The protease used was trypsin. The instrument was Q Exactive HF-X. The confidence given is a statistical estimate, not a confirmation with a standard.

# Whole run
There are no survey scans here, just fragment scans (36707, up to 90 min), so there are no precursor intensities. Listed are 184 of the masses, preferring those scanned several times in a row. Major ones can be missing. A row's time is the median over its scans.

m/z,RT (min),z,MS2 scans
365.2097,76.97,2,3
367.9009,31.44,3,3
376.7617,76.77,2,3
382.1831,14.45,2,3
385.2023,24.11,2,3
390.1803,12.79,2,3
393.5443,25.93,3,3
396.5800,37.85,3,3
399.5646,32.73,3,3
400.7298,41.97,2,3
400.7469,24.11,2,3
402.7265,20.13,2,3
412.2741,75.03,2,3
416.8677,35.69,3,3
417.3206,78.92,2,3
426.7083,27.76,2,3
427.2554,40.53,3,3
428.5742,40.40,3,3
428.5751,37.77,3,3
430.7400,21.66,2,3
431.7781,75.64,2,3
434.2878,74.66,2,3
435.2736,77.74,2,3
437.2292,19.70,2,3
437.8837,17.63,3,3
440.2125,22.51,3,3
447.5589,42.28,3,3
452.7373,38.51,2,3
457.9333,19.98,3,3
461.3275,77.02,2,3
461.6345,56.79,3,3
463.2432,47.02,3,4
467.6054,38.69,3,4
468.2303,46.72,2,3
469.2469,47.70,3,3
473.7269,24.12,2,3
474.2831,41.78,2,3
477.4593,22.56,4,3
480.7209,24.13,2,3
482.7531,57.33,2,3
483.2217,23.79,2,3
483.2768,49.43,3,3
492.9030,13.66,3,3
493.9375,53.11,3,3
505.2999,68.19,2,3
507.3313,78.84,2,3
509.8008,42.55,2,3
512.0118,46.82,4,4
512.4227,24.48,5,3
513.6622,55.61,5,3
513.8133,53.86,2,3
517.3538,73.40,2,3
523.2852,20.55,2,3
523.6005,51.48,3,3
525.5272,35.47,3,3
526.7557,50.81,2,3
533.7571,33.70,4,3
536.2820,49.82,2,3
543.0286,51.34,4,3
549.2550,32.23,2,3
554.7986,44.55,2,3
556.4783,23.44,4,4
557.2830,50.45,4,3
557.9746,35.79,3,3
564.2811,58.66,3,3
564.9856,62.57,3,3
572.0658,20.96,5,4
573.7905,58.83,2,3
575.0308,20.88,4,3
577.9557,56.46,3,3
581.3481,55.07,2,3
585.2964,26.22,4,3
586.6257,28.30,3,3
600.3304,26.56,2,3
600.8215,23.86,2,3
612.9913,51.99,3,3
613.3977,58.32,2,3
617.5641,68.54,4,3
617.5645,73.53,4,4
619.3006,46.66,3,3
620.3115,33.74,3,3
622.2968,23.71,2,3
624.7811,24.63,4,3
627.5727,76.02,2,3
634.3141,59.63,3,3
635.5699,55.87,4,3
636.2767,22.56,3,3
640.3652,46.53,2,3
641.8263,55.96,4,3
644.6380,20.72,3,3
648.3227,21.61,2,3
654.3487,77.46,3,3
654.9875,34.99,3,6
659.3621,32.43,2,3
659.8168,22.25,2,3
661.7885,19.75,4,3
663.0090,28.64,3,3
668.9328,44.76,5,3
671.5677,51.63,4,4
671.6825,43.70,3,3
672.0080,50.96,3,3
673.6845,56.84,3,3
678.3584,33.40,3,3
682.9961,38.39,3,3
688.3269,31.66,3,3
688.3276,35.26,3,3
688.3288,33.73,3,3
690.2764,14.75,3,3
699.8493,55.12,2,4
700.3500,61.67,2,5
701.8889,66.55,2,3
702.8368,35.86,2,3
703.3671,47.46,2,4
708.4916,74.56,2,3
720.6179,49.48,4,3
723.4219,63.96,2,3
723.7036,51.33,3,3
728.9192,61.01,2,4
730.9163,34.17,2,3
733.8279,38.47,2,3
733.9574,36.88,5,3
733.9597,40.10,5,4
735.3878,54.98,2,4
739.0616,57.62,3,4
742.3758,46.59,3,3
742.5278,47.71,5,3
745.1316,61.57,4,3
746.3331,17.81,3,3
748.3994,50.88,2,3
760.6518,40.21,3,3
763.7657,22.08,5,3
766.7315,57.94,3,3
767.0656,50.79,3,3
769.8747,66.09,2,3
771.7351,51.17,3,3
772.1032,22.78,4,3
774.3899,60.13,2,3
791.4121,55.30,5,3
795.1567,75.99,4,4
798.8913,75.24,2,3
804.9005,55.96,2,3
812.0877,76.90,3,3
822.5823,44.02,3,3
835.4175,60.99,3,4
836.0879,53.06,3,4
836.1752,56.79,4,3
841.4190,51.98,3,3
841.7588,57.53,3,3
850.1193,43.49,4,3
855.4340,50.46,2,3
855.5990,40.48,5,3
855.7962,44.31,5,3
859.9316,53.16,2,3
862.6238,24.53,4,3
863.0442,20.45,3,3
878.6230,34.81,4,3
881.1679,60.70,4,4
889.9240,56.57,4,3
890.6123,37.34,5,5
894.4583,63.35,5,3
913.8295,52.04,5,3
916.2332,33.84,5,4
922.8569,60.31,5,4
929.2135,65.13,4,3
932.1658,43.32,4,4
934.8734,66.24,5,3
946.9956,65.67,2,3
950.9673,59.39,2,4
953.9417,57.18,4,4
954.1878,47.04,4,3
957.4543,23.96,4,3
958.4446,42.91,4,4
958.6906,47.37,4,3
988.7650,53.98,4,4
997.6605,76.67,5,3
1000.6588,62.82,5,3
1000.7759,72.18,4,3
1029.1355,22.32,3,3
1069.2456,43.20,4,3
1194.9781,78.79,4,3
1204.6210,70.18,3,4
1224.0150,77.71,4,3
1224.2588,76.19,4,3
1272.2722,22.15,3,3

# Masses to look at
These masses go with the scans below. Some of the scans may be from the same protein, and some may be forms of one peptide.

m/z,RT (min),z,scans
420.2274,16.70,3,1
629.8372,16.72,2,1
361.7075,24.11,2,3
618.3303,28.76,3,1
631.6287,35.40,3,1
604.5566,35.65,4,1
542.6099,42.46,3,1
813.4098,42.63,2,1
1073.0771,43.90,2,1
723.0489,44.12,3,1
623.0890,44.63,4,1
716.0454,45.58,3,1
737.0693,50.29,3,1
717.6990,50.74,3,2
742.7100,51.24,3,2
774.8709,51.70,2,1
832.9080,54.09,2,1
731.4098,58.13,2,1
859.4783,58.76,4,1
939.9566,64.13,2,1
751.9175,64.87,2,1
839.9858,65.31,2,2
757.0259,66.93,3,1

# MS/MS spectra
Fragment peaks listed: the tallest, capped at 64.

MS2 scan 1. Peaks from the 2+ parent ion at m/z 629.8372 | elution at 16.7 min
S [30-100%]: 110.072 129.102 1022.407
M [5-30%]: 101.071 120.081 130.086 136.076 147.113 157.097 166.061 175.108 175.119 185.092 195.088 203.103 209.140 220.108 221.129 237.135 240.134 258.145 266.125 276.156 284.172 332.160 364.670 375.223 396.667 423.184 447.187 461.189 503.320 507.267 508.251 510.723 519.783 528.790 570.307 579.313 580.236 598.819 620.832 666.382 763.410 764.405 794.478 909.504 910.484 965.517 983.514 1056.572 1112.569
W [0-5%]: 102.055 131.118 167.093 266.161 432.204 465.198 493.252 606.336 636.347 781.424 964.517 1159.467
Proposed peptides: {"TTFDKYKVEK": "confident, 99%"}
Peak annotations: y_1-H2O = 129.10; y_1-NH3 = 130.09; y_1 = 147.11; a_2 = 175.11; imm(F) = 120.08; y_8 = 1056.57; y_8++ = 528.79; b_2 = 203.10; y_7 = 909.50; y_9++ = 579.31; y_2-H2O = 258.15; y_5 = 666.38; y_2 = 276.16; y_6 = 794.48; parent-H2O++ = 620.83; b_2-H2O = 185.09; b_8-H2O = 965.52; y_3 = 375.22; b_9 = 1112.57; imm(Y) = 136.08; b_8 = 983.51; y_8-H2O++ = 519.78; y_4 = 503.32; y_9-H2O++ = 570.31; b_4-H2O = 447.19; b_3-H2O = 332.16; b_4 = 465.20; imm(E) = 102.06

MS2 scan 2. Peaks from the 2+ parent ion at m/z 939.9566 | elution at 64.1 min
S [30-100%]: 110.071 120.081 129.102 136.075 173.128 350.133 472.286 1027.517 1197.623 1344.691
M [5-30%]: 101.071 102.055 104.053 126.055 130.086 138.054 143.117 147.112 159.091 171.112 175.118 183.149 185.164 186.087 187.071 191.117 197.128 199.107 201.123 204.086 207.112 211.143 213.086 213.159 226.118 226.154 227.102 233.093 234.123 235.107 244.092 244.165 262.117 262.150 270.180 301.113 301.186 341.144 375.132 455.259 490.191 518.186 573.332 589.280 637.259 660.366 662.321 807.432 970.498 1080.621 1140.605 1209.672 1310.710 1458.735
Proposed peptides: {"YADANFGLGYFSTPLSR": "confident, 99%"}
Peak annotations: imm(Y) = 136.08; imm(F) = 120.08; y_9 = 1027.52; y_11 = 1197.62; int. LS-CO = 173.13; b_3 = 350.13; y_4 = 472.29; y_12 = 1344.69; y_7 = 807.43; y_1 = 175.12; y_6 = 660.37; y_10 = 1140.61; y_8 = 970.50; int. LS = 201.12; y_13 = 1458.74; a_2 = 207.11; b_2 = 235.11; int. GL = 171.11; int. PL-CO = 183.15; y_5 = 573.33; b_5-NH3 = 518.19; int. GL-CO = 143.12; int. DAN = 301.11; int. NF-CO = 234.12; int. AD = 187.07; int. PL = 211.14; y_2 = 262.15; y_4-NH3 = 455.26; int. NF = 262.12; int. AN = 186.09; int. TP = 199.11

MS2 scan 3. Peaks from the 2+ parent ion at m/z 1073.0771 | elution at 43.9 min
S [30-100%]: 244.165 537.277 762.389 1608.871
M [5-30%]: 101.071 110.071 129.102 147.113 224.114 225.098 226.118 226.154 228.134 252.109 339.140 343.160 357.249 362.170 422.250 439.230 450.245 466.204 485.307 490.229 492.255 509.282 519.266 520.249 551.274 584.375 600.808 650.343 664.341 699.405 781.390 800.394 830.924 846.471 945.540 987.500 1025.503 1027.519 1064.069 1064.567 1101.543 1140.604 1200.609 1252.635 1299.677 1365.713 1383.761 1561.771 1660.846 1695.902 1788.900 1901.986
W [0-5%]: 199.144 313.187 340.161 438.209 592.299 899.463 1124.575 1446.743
Proposed peptides: {"VVNHSPQPQNVVFDVQIPK": "confident, 99%"}
Peak annotations: y_2 = 244.17; b_5 = 537.28; b_7 = 762.39; y_14 = 1608.87; b_11++ = 600.81; y_1-H2O = 129.10; y_12 = 1383.76; a_4 = 422.25; y_2-H2O = 226.15; b_4 = 450.25; b_12 = 1299.68; b_11 = 1200.61; y_1 = 147.11; a_5 = 509.28; y_5 = 584.38; y_3 = 357.25; imm(H) = 110.07; b_14++ = 781.39; b_10++ = 551.27; b_12++ = 650.34; parent-NH3++ = 1064.57; int. VFD = 362.17; b_14 = 1561.77; int. NHS = 339.14; b_5-H2O = 519.27; int. NH = 252.11; b_17 = 1901.99; y_15 = 1695.90; b_16 = 1788.90; int. HS = 225.10; y_7 = 846.47; b_9 = 987.50; b_10 = 1101.54; y_8 = 945.54; b_5-NH3 = 520.25; int. PQNV = 439.23; parent-H2O++ = 1064.07; imm(Q) = 101.07; y_4 = 485.31; int. VQ = 228.13; int. FDVQ = 490.23; y_6 = 699.41; int. PQPQNV = 664.34; int. PQ = 226.12; int. DVQ = 343.16; b_15 = 1660.85; b_15++ = 830.92; int. NH-CO = 224.11; b_2 = 199.14; b_3 = 313.19; int. VNHS = 438.21; b_13 = 1446.74; int. PQN = 340.16; b_11-NH3++ = 592.30

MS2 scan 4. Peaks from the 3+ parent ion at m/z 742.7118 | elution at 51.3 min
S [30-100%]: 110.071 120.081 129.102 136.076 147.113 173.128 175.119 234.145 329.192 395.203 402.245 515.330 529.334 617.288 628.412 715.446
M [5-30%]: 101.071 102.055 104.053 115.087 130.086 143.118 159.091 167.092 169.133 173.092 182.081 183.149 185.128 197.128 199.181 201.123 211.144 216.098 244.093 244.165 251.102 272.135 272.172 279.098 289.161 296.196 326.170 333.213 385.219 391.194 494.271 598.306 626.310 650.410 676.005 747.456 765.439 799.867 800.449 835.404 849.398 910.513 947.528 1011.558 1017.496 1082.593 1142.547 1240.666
Proposed peptides: {"SLH(cam)VLDTFDGHFDGVPVVSK": "likely, 70%"}
Peak annotations: y_1-H2O = 129.10; imm(H) = 110.07; imm(F) = 120.08; y_2 = 234.15; a_2 = 173.13; y_1 = 147.11; b_3 = 395.20; y_5 = 529.33; b_14++ = 799.87; b_15++ = 849.40; b_4 = 494.27; b_2 = 201.12; y_1-NH3 = 130.09; y_9 = 947.53; y_3 = 333.21; y_18+++ = 676.01; b_10 = 1142.55; int. VPV = 296.20; y_8 = 800.45

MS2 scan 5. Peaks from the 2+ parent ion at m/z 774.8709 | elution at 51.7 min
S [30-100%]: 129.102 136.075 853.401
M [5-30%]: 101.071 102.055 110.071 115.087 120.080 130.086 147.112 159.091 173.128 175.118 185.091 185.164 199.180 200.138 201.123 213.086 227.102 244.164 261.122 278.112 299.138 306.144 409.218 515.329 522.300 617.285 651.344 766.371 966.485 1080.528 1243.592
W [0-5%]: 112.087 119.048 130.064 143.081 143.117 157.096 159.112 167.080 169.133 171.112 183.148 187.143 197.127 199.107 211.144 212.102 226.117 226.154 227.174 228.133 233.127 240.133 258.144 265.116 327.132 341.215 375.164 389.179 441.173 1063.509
Proposed peptides: {"AAYYNLSDEISFR": "confident, 99%"}
Peak annotations: imm(Y) = 136.08; y_7 = 853.40; imm(F) = 120.08; y_9 = 1080.53; y_8 = 966.49; y_1 = 175.12; y_10 = 1243.59; int. LS-CO = 173.13; y_5 = 651.34; int. YY-CO = 299.14; b_3 = 306.14; y_6 = 766.37; y_3 = 409.22; int. YN = 278.11; imm(E) = 102.06; int. LS = 201.12; a_2 = 115.09; int. NL-CO = 200.14; y_4 = 522.30; int. YY = 327.13; int. NL = 228.13; y_9-NH3 = 1063.51; b_2 = 143.08; int. YYN = 441.17; imm(R-NH3) = 112.09

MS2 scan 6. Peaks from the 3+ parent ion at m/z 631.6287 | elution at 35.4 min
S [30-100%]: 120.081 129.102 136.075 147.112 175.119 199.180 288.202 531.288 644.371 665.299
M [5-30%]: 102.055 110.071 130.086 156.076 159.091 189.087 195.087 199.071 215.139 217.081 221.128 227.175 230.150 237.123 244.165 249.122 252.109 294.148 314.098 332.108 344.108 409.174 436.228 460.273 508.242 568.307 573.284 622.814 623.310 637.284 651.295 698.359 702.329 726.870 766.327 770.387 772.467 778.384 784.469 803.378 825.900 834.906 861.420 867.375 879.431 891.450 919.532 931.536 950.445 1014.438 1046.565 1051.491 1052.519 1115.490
Proposed peptides: {"GHGAINDLTFTEEVDM(ox)K": "confident, 99%"}
Peak annotations: imm(F) = 120.08; y_1-H2O = 129.10; b_7 = 665.30; y_1 = 147.11; y_2 = 294.15; y_7 = 867.38; imm(H) = 110.07; b_2 = 195.09; y_7-CH4SO = 803.38; y_1-NH3 = 130.09; b_9-H2O = 861.42; y_6 = 766.33; b_8 = 778.38; y_3 = 409.17; b_5 = 436.23; imm(E) = 102.06; y_8-CH4SO = 950.45; y_5 = 637.28; y_8 = 1014.44; b_9 = 879.43; y_2-CH4SO = 230.15; y_6-CH4SO = 702.33; y_4 = 508.24; y_9-CH4SO = 1051.49; b_3 = 252.11; y_9 = 1115.49; y_5-CH4SO = 573.28

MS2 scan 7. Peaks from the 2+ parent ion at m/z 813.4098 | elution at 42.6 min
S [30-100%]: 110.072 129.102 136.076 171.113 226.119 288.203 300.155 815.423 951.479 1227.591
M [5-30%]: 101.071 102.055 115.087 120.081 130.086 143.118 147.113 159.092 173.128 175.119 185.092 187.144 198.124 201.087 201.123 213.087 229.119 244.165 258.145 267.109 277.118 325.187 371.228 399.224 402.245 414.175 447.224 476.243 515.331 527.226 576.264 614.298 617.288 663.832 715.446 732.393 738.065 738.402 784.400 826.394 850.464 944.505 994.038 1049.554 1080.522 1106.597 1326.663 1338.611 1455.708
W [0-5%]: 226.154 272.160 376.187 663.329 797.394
Proposed peptides: {"VAEVFEHPQWDLR": "confident, 99%"}
Peak annotations: y_2 = 288.20; b_3 = 300.16; y_7 = 951.48; imm(H) = 110.07; int. PQ = 226.12; b_2 = 171.11; y_9 = 1227.59; y_1 = 175.12; y_8 = 1080.52; imm(F) = 120.08; a_2 = 143.12; b_11 = 1338.61; b_4 = 399.22; imm(E) = 102.06; int. EV-CO = 201.12; y_9++ = 614.30; y_10 = 1326.66; int. AE = 201.09; y_7++ = 476.24; int. EH = 267.11; a_4 = 371.23; imm(Q) = 101.07; int. AEVF = 447.22; y_10++ = 663.83; int. EV = 229.12; int. FEH = 414.18; imm(W) = 159.09; int. PQWD = 527.23; int. PQ-CO = 198.12; y_11 = 1455.71; int. FE = 277.12; y_6-NH3 = 797.39; a_3 = 272.16; int. EVF = 376.19

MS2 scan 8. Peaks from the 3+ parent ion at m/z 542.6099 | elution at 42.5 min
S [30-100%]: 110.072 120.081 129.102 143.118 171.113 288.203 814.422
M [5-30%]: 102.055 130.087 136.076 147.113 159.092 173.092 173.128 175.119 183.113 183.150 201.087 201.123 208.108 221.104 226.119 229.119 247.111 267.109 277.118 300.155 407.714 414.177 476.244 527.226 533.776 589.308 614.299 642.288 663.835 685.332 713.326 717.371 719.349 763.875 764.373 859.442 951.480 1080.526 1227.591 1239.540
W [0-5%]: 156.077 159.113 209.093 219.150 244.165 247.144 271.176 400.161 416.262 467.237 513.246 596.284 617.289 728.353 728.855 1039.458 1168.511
The same neutral mass as scan 7, in a different charge state and at about the same time. The peaks in common include scan 7's y_1, y_2, y_7, y_7++, y_8, y_9, y_9++ and y_10++.
Proposed peptides: {"VAEVFEHPQWDLR": "confident, 99%"}
Peak annotations: y_6 = 814.42; y_2 = 288.20; a_2 = 143.12; imm(H) = 110.07; b_2 = 171.11; imm(F) = 120.08; y_1 = 175.12; y_7 = 951.48; int. AE = 201.09; int. EV-CO = 201.12; y_9++ = 614.30; b_3 = 300.16; y_7++ = 476.24; imm(W) = 159.09; int. FEH = 414.18; imm(E) = 102.06; int. EH = 267.11; int. EV = 229.12; int. AE-CO = 173.09; y_9 = 1227.59; int. PQ = 226.12; y_8 = 1080.53; int. PQWD = 527.23; y_12++ isotope = 764.37; y_11-H2O++ = 719.35; y_12++ = 763.88; y_4 = 589.31; y_10++ = 663.84; y_5 = 717.37; y_6++ = 407.71; int. FE = 277.12; y_2-NH3 = 271.18; y_7-H2O++ = 467.24; y_11++ isotope = 728.86; y_11++ = 728.35; int. VF-CO = 219.15; int. VF = 247.14; int. VFEH = 513.25

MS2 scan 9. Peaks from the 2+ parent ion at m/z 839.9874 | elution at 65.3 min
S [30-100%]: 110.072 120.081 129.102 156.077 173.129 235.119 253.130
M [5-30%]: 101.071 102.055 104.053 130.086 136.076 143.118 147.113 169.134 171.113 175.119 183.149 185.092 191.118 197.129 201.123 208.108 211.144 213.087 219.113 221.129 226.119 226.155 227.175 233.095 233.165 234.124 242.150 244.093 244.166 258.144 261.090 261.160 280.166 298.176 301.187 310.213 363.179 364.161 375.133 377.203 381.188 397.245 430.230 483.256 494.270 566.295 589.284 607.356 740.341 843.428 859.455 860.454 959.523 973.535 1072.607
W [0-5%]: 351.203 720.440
Proposed peptides: {"VPLSANTYLLLIQPH": "probable, 90%"}
Peak annotations: y_2 = 253.13; y_2-H2O = 235.12; y_1 = 156.08; imm(H) = 110.07; imm(Y) = 136.08; b_2 = 197.13; y_3-NH3 = 364.16; a_2 = 169.13; imm(Q) = 101.07; int. PLS = 298.18; y_3-H2O = 363.18; b_9 = 959.52; y_3 = 381.19; b_10 = 1072.61; y_5 = 607.36; b_3 = 310.21; int. PLS-H2O = 280.17; y_4 = 494.27; int. PLSAN = 483.26; b_4 = 397.25; y_6 = 720.44

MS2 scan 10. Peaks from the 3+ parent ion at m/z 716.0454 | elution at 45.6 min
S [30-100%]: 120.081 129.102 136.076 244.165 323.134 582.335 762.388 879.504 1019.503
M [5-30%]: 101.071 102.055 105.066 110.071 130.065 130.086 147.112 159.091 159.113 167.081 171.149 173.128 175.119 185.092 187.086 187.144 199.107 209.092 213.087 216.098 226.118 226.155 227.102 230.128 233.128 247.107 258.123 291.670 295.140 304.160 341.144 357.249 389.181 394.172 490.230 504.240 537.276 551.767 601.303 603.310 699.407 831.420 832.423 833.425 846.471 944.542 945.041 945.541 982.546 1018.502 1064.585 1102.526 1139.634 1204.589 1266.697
Against scan 3, this peptide measures about 0.97 Da heavier. The peaks in common include scan 3's b_5, b_7, y_1, y_2, y_3, y_6, y_7 and y_8. Moved by the same mass, divided by the ion's charge: that scan's b_10 to 1102.53, b_10++ to 551.77, b_11++ to 601.30, b_15++ to 831.42.
Proposed peptides: {"VVNHSPQPQN(deam)VVFDVQIPK": "likely, 75%", "VVNHSPQPQ(deam)NVVFDVQIPK": "unlikely, 20%"}
These differ only in where the modification sits.
Peak annotations for the first candidate: y_1-H2O = 129.10; y_2 = 244.17; b_7 = 762.39; imm(F) = 120.08; imm(H) = 110.07; y_8 = 945.54; y_7 = 846.47; y_1 = 147.11; imm(Q) = 101.07; b_5 = 537.28; int. PQN(deam) = 341.14; y_1-NH3 = 130.09; a_2 = 171.15; b_15++ = 831.42; int. FDVQ = 490.23; b_11++ = 601.30; y_2-H2O = 226.16; y_3 = 357.25; b_10 = 1102.53; y_6 = 699.41; b_10++ = 551.77

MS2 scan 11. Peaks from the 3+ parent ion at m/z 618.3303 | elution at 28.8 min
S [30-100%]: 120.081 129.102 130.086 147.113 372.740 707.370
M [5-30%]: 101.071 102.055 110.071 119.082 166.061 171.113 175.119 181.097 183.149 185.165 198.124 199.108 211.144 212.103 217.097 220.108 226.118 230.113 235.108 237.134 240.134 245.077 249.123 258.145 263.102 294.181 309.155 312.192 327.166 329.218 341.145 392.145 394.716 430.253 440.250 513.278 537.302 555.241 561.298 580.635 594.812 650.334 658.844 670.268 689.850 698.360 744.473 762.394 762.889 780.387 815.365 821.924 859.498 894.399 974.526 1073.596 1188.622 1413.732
Proposed peptides: {"LPTQPQDVDDVRITQK": "confident, 99%"}
Peak annotations: y_12++ = 707.37; y_1-H2O = 129.10; y_1 = 147.11; y_6++ = 372.74; y_1-NH3 = 130.09; y_13-NH3++ = 762.89; int. PTQ-H2O = 309.16; imm(Q) = 101.07; a_2 = 183.15; int. QP = 226.12; int. PTQ = 327.17; y_15+++ = 580.64; y_10 = 1188.62; b_2 = 211.14; y_6 = 744.47; y_8 = 974.53; int. TQ = 230.11; int. PQD = 341.15; y_12 = 1413.73; b_4 = 440.25; y_2-NH3 = 258.15; int. PQDVDD = 670.27; y_13-H2O++ = 762.39; int. PT = 199.11; int. PT-CO = 171.11; y_12-H2O++ = 698.36; y_14++ = 821.92; y_9 = 1073.60; b_5 = 537.30; int. PT-H2O = 181.10; y_7 = 859.50; b_3-H2O = 294.18; b_3 = 312.19; y_11-NH3++ = 650.33; y_7++ = 430.25; y_11++ = 658.84; int. PQDVD = 555.24; int. TQ-H2O = 212.10; b_7 = 780.39; int. QP-CO = 198.12; y_10++ = 594.81

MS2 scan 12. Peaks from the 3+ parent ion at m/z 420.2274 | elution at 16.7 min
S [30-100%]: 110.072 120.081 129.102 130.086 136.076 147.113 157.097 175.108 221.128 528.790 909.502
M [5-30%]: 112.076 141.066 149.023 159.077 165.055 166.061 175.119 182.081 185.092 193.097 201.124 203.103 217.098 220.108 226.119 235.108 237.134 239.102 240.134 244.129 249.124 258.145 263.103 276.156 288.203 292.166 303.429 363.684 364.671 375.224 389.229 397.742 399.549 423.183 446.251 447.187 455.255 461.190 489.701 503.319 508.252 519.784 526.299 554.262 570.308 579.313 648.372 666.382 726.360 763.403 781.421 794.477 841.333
The same neutral mass as scan 1, in a different charge state and at about the same time. Recurring here: scan 1's y_2, y_3, y_4, y_5, y_6, y_7, y_8++ and y_9++.
Proposed peptides: {"TTFDKYKVEK": "confident, 99%"}
Peak annotations: y_1-NH3 = 130.09; y_1-H2O = 129.10; imm(Y) = 136.08; imm(F) = 120.08; y_8++ = 528.79; a_2 = 175.11; int. TF-CO = 221.13; y_1 = 147.11; y_7 = 909.50; b_2 = 203.10; y_5 = 666.38; y_9++ = 579.31; y_7++ = 455.26; y_2-H2O = 258.15; y_6++ = 397.74; y_6 = 794.48; y_2 = 276.16; y_3 = 375.22; y_8-H2O++ = 519.78; y_4 = 503.32; int. DK = 244.13; y_5-H2O = 648.37; b_2-H2O = 185.09; int. FD-CO = 235.11; int. FD = 263.10; y_6-NH3++ = 389.23; b_4-H2O = 447.19; y_9-H2O++ = 570.31; int. FDKY = 554.26; int. TF = 249.12; y_7-H2O++ = 446.25; int. KY = 292.17

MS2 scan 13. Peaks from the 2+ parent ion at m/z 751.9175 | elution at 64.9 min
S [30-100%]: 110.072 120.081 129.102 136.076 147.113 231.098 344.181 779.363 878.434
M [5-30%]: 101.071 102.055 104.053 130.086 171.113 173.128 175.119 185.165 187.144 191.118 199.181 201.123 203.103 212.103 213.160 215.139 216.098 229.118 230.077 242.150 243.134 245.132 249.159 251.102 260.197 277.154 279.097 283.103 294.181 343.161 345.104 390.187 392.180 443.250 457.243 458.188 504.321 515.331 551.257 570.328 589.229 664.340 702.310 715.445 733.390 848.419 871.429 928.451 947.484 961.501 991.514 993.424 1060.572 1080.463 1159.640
Proposed peptides: {"TELVLVN(deam)YIYFK": "probable, 90%"}
Peak annotations: imm(F) = 120.08; b_2 = 231.10; y_1-H2O = 129.10; imm(Y) = 136.08; b_3 = 344.18; y_1 = 147.11; a_2 = 203.10; y_6 = 848.42; int. LV-CO = 185.17; int. LV = 213.16; y_8 = 1060.57; y_3 = 457.24; y_7 = 947.48; imm(E) = 102.06; y_1-NH3 = 130.09; y_2 = 294.18; y_5 = 733.39; y_9 = 1159.64; int. N(deam)YI = 392.18; b_4 = 443.25; y_2-NH3 = 277.15; int. EL-CO = 215.14; y_4 = 570.33; int. EL = 243.13; int. N(deam)Y-CO = 251.10; int. N(deam)Y = 279.10

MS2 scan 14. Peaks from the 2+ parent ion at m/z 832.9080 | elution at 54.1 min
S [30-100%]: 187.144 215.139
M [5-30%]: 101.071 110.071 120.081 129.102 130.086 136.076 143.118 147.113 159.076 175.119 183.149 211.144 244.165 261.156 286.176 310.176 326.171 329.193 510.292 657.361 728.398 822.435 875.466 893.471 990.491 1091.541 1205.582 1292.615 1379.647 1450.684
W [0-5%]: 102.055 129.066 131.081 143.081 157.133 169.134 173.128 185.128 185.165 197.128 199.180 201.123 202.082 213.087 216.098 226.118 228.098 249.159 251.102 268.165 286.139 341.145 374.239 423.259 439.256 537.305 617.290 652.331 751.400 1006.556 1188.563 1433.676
Proposed peptides: {"TLASSNTDFAFSLYK": "confident, 99%"}
Peak annotations: a_2 = 187.14; b_2 = 215.14; y_1-H2O = 129.10; imm(Y) = 136.08; y_4 = 510.29; imm(F) = 120.08; y_1 = 147.11; y_2 = 310.18; b_3 = 286.18; y_5 = 657.36; y_7 = 875.47; y_6 = 728.40; y_13 = 1450.68; y_12 = 1379.65; y_8 = 990.49; y_9 = 1091.54; y_1-NH3 = 130.09; int. AS = 159.08; y_11 = 1292.62; y_10 = 1205.58; y_3 = 423.26; int. LA = 185.13; int. LA-CO = 157.13; b_3-H2O = 268.17; int. SL-CO = 173.13; b_2-H2O = 197.13; int. NT = 216.10; int. SL = 201.12; y_10-NH3 = 1188.56; int. SN = 202.08; int. AS-CO = 131.08

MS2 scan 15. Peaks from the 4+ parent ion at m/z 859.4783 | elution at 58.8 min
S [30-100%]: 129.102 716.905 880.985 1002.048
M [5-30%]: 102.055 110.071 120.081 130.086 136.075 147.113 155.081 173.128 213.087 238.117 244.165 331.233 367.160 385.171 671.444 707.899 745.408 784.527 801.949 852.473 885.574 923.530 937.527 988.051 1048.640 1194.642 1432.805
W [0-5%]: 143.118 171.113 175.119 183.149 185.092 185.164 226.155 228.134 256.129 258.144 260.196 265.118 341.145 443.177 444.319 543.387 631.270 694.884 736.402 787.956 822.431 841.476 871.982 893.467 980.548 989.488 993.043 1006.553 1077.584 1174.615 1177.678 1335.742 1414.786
Proposed peptides: {"EVVPRPRPGVTEATITGLEPGTEYTIQVIALK": "confident, 99%"}
Peak annotations: b_19++ = 1002.05; b_17++ = 880.99; y_1-H2O = 129.10; y_13++ = 716.91; b_18++ = 937.53; imm(Y) = 136.08; y_13 = 1432.81; y_9 = 1048.64; y_1 = 147.11; b_14++ = 745.41; y_8 = 885.57; y_13-H2O++ = 707.90; y_3 = 331.23; a_1 = 102.06; b_15++ = 801.95; int. EPGT = 385.17; y_1-NH3 = 130.09; b_16++ = 852.47; int. PG = 155.08; int. PGT-H2O = 238.12; y_7 = 784.53; y_6 = 671.44; y_10 = 1177.68; int. PGT = 256.13; y_4 = 444.32; int. GL-CO = 143.12; b_17-H2O++ = 871.98; b_19-H2O++ = 993.04; y_13-H2O = 1414.79; b_13++ = 694.88; y_2 = 260.20; y_5 = 543.39; y_12 = 1335.74; int. GVT = 258.14; int. GL = 171.11; int. QV = 228.13; b_14-H2O++ = 736.40; int. YT = 265.12

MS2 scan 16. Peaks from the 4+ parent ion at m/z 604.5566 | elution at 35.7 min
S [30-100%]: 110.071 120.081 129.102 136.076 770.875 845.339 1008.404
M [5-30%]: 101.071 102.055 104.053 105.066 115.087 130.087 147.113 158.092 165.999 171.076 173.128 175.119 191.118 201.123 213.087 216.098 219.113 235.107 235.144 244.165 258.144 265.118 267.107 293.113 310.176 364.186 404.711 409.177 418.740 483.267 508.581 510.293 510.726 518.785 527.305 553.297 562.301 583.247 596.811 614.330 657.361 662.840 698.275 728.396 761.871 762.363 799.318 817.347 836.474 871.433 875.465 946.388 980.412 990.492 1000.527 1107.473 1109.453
Against scan 14, the neutral mass is about 750.40 Da heavier. Shared peaks include scan 14's y_1, y_2, y_4, y_5, y_6, y_7 and y_8.
Proposed peptides: {"RRVDSHTLASSNTDFAFSLYK": "confident, 99%"}
Peak annotations: imm(F) = 120.08; imm(Y) = 136.08; y_1-H2O = 129.10; imm(H) = 110.07; b_14++ = 770.88; b_12++ = 662.84; y_1 = 147.11; int. SL = 201.12; b_9++ = 518.79; y_5 = 657.36; y_2 = 310.18; y_6 = 728.40; y_7 = 875.47; b_8++ = 483.27; b_11-H2O++ = 596.81; int. NT = 216.10; y_4 = 510.29; y_1-NH3 = 130.09; b_14-NH3++ = 762.36; b_4 = 527.31; y_8 = 990.49; b_10-H2O++ = 553.30; int. FS = 235.11; b_10++ = 562.30; int. SL-CO = 173.13; int. FA-CO = 191.12; int. FA = 219.11; b_5 = 614.33; int. SLY = 364.19; b_14-H2O++ = 761.87

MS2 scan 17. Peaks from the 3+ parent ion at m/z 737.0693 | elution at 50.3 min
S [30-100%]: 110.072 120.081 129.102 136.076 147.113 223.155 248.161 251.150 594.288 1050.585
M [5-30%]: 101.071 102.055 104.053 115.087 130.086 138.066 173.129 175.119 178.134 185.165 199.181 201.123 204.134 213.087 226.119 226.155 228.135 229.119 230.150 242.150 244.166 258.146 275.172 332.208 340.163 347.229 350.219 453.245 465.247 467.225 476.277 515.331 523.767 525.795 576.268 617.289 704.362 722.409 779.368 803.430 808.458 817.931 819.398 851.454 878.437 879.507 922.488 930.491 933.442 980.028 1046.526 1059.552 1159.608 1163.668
Proposed peptides: {"VPHFEILLTLLNDSTNQVR": "probable, 90%"}
Peak annotations: imm(H) = 110.07; imm(F) = 120.08; b_9 = 1050.59; y_8 = 933.44; b_10 = 1163.67; y_9 = 1046.53; y_10 = 1159.61; y_7 = 819.40; imm(E) = 102.06; y_1 = 175.12; b_9++ = 525.80; imm(Q) = 101.07; y_8++ = 467.23; y_9++ = 523.77; y_6 = 704.36

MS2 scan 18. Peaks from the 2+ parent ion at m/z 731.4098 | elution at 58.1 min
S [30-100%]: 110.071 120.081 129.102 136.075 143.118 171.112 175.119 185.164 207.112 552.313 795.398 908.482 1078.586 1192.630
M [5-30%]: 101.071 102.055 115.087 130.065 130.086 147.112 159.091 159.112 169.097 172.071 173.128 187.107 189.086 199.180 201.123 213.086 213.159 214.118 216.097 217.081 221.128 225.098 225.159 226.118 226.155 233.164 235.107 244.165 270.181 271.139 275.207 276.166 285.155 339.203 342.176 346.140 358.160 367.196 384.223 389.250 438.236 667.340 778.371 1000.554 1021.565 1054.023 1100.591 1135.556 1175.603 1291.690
Proposed peptides: {"VAVNGLLQDYLTR": "confident, 99%"}
Peak annotations: y_7 = 908.48; b_2 = 171.11; imm(Y) = 136.08; y_10 = 1192.63; y_6 = 795.40; y_9 = 1078.59; y_4 = 552.31; y_1 = 175.12; a_2 = 143.12; y_5 = 667.34; int. AVN = 285.16; y_8 = 1021.57; y_10-NH3 = 1175.60; y_11 = 1291.69; int. VN = 214.12; imm(Q) = 101.07; int. VNG = 271.14; int. AVNG = 342.18; int. NG = 172.07; b_3 = 270.18; y_2 = 276.17; y_6-NH3 = 778.37; b_4 = 384.22; b_4-NH3 = 367.20; y_3 = 389.25

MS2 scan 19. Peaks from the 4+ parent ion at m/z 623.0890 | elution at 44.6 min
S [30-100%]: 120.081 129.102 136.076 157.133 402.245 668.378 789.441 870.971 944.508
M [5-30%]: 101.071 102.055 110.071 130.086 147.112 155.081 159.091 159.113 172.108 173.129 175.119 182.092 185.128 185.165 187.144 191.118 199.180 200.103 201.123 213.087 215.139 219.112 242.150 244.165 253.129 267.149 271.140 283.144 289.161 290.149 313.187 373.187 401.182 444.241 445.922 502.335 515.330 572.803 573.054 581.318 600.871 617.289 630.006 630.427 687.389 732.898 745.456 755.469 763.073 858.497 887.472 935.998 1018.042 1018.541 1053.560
Proposed peptides: {"AIQAAFFYLEPRHAEDKLITR": "confident, 99%"}
Peak annotations: imm(F) = 120.08; a_2 = 157.13; y_11++ = 668.38; y_15++ = 944.51; y_14++ = 870.97; imm(Y) = 136.08; y_13++ = 789.44; imm(Q) = 101.07; y_16++ isotope = 1018.54; y_1 = 175.12; imm(H) = 110.07; y_17++ = 1053.56; b_2 = 185.13; y_5 = 630.43; y_12++ = 732.90; y_16++ = 1018.04; y_15+++ = 630.01; int. QA = 200.10; b_3 = 313.19; imm(E) = 102.06; int. IT-CO = 187.14; int. QAA = 271.14; int. QA-CO = 172.11; int. IT = 215.14; y_4 = 502.34; int. AF-CO = 191.12; int. AAF = 290.15; y_11+++ = 445.92; y_15-NH3++ = 936.00; y_6 = 745.46; int. IQ = 242.15; int. AF = 219.11

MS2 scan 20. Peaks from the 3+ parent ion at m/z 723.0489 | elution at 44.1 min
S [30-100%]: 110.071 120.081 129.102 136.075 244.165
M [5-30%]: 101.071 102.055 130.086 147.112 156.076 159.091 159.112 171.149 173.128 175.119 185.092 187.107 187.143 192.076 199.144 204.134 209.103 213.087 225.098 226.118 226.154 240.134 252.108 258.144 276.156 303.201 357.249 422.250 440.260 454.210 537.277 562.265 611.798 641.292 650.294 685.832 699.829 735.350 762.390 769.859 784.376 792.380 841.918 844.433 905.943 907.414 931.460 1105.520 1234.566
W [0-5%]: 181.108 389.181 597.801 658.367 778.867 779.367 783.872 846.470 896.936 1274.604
Proposed peptides: none found

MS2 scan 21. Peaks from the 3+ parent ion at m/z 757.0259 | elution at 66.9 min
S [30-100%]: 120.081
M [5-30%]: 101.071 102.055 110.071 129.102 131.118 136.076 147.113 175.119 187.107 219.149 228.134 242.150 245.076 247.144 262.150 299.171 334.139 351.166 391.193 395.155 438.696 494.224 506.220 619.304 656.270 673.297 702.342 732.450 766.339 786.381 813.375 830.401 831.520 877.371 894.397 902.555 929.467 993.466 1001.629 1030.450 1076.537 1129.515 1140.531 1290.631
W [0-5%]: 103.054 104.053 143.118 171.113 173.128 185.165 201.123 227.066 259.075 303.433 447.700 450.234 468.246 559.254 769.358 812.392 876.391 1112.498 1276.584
Proposed peptides: {"LQGMENLEDVFVQM(ox)LDESR": "probable, 90%"}
Peak annotations: imm(F) = 120.08; y_7 = 894.40; y_5 = 619.30; b_9 = 1030.45; y_7-CH4SO = 830.40; y_8-CH4SO = 929.47; y_4 = 506.22; y_8 = 993.47; y_6 = 766.34; y_2 = 262.15; y_3 = 391.19; y_6-CH4SO = 702.34; y_9 = 1140.53; y_9-CH4SO = 1076.54; y_1 = 175.12; b_2 = 242.15; y_7-NH3 = 877.37; int. VF-CO = 219.15; b_10 = 1129.52; y_7-H2O++ = 438.70; imm(Q) = 101.07; imm(E) = 102.06; int. NL = 228.13; int. VF = 247.14; b_7 = 786.38; b_6-NH3 = 656.27; b_3 = 299.17; b_6 = 673.30; int. ED = 245.08; y_11-CH4SO = 1290.63; int. ED-H2O = 227.07; b_10-NH3 = 1112.50; y_7-H2O = 876.39; b_7-NH3 = 769.36; b_5 = 559.25; b_11 = 1276.58; y_7++ = 447.70; imm(M) = 104.05

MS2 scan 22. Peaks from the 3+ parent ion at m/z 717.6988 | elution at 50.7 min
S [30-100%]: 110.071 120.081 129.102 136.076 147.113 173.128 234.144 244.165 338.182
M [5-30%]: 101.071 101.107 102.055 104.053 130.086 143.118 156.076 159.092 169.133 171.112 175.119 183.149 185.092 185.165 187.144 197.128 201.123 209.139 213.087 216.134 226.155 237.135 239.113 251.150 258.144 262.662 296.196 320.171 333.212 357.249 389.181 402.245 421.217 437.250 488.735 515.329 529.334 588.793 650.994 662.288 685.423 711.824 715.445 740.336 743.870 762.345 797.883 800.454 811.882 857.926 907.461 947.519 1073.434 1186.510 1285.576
Proposed peptides: {"SLHVLDTFD(-h2o)GHFDGVPVVSK": "possible, 45%", "SLHVLDT(-h2o)FDGHFDGVPVVSK": "possible, 40%"}
These differ only in where the modification sits.
Peak annotations for the first candidate: imm(H) = 110.07; y_1-H2O = 129.10; imm(F) = 120.08; b_3 = 338.18; y_1 = 147.11; a_2 = 173.13; y_2 = 234.14; y_5 = 529.33; y_1-NH3 = 130.09; b_3-H2O = 320.17; int. HV = 237.14; int. HV-CO = 209.14; y_3 = 333.21; int. VP = 197.13; b_4 = 437.25; y_16++ = 857.93; b_15++ = 811.88; int. VP-CO = 169.13; b_14++ = 762.35; y_17++ = 907.46; b_2 = 201.12; y_8 = 800.45; y_18+++ = 650.99; int. LH = 251.15; y_2-H2O = 216.13; y_9 = 947.52; y_7 = 685.42; int. VPV = 296.20; imm(K) = 101.11; y_14++ = 743.87

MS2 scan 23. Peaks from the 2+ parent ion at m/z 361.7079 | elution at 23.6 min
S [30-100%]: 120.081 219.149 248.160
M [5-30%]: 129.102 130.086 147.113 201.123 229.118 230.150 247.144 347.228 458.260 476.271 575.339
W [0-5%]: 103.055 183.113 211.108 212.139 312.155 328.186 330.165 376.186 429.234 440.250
Proposed peptides: no confident match

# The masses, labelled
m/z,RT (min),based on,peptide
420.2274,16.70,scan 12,TTFDKYKVEK
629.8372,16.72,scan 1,TTFDKYKVEK
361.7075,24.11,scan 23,unknown
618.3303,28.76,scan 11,LPTQPQDVDDVRITQK
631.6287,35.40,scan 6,GHGAINDLTFTEEVDM(ox)K
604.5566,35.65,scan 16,RRVDSHTLASSNTDFAFSLYK
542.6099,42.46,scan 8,VAEVFEHPQWDLR
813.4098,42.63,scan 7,VAEVFEHPQWDLR
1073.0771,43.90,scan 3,VVNHSPQPQNVVFDVQIPK
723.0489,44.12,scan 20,unknown
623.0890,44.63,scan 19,AIQAAFFYLEPRHAEDKLITR
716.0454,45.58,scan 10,VVNHSPQPQN(deam)VVFDVQIPK (site uncertain)
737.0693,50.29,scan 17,VPHFEILLTLLNDSTNQVR
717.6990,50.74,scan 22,SLHVLDTFD(-h2o)GHFDGVPVVSK (only a guess)
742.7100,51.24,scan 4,SLH(cam)VLDTFDGHFDGVPVVSK (uncertain)
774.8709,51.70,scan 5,AAYYNLSDEISFR
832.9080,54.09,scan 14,TLASSNTDFAFSLYK
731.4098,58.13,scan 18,VAVNGLLQDYLTR
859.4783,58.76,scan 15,EVVPRPRPGVTEATITGLEPGTEYTIQVIALK
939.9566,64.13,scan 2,YADANFGLGYFSTPLSR
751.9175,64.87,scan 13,TELVLVN(deam)YIYFK
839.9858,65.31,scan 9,VPLSANTYLLLIQPH
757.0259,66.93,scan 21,LQGMENLEDVFVQM(ox)LDESR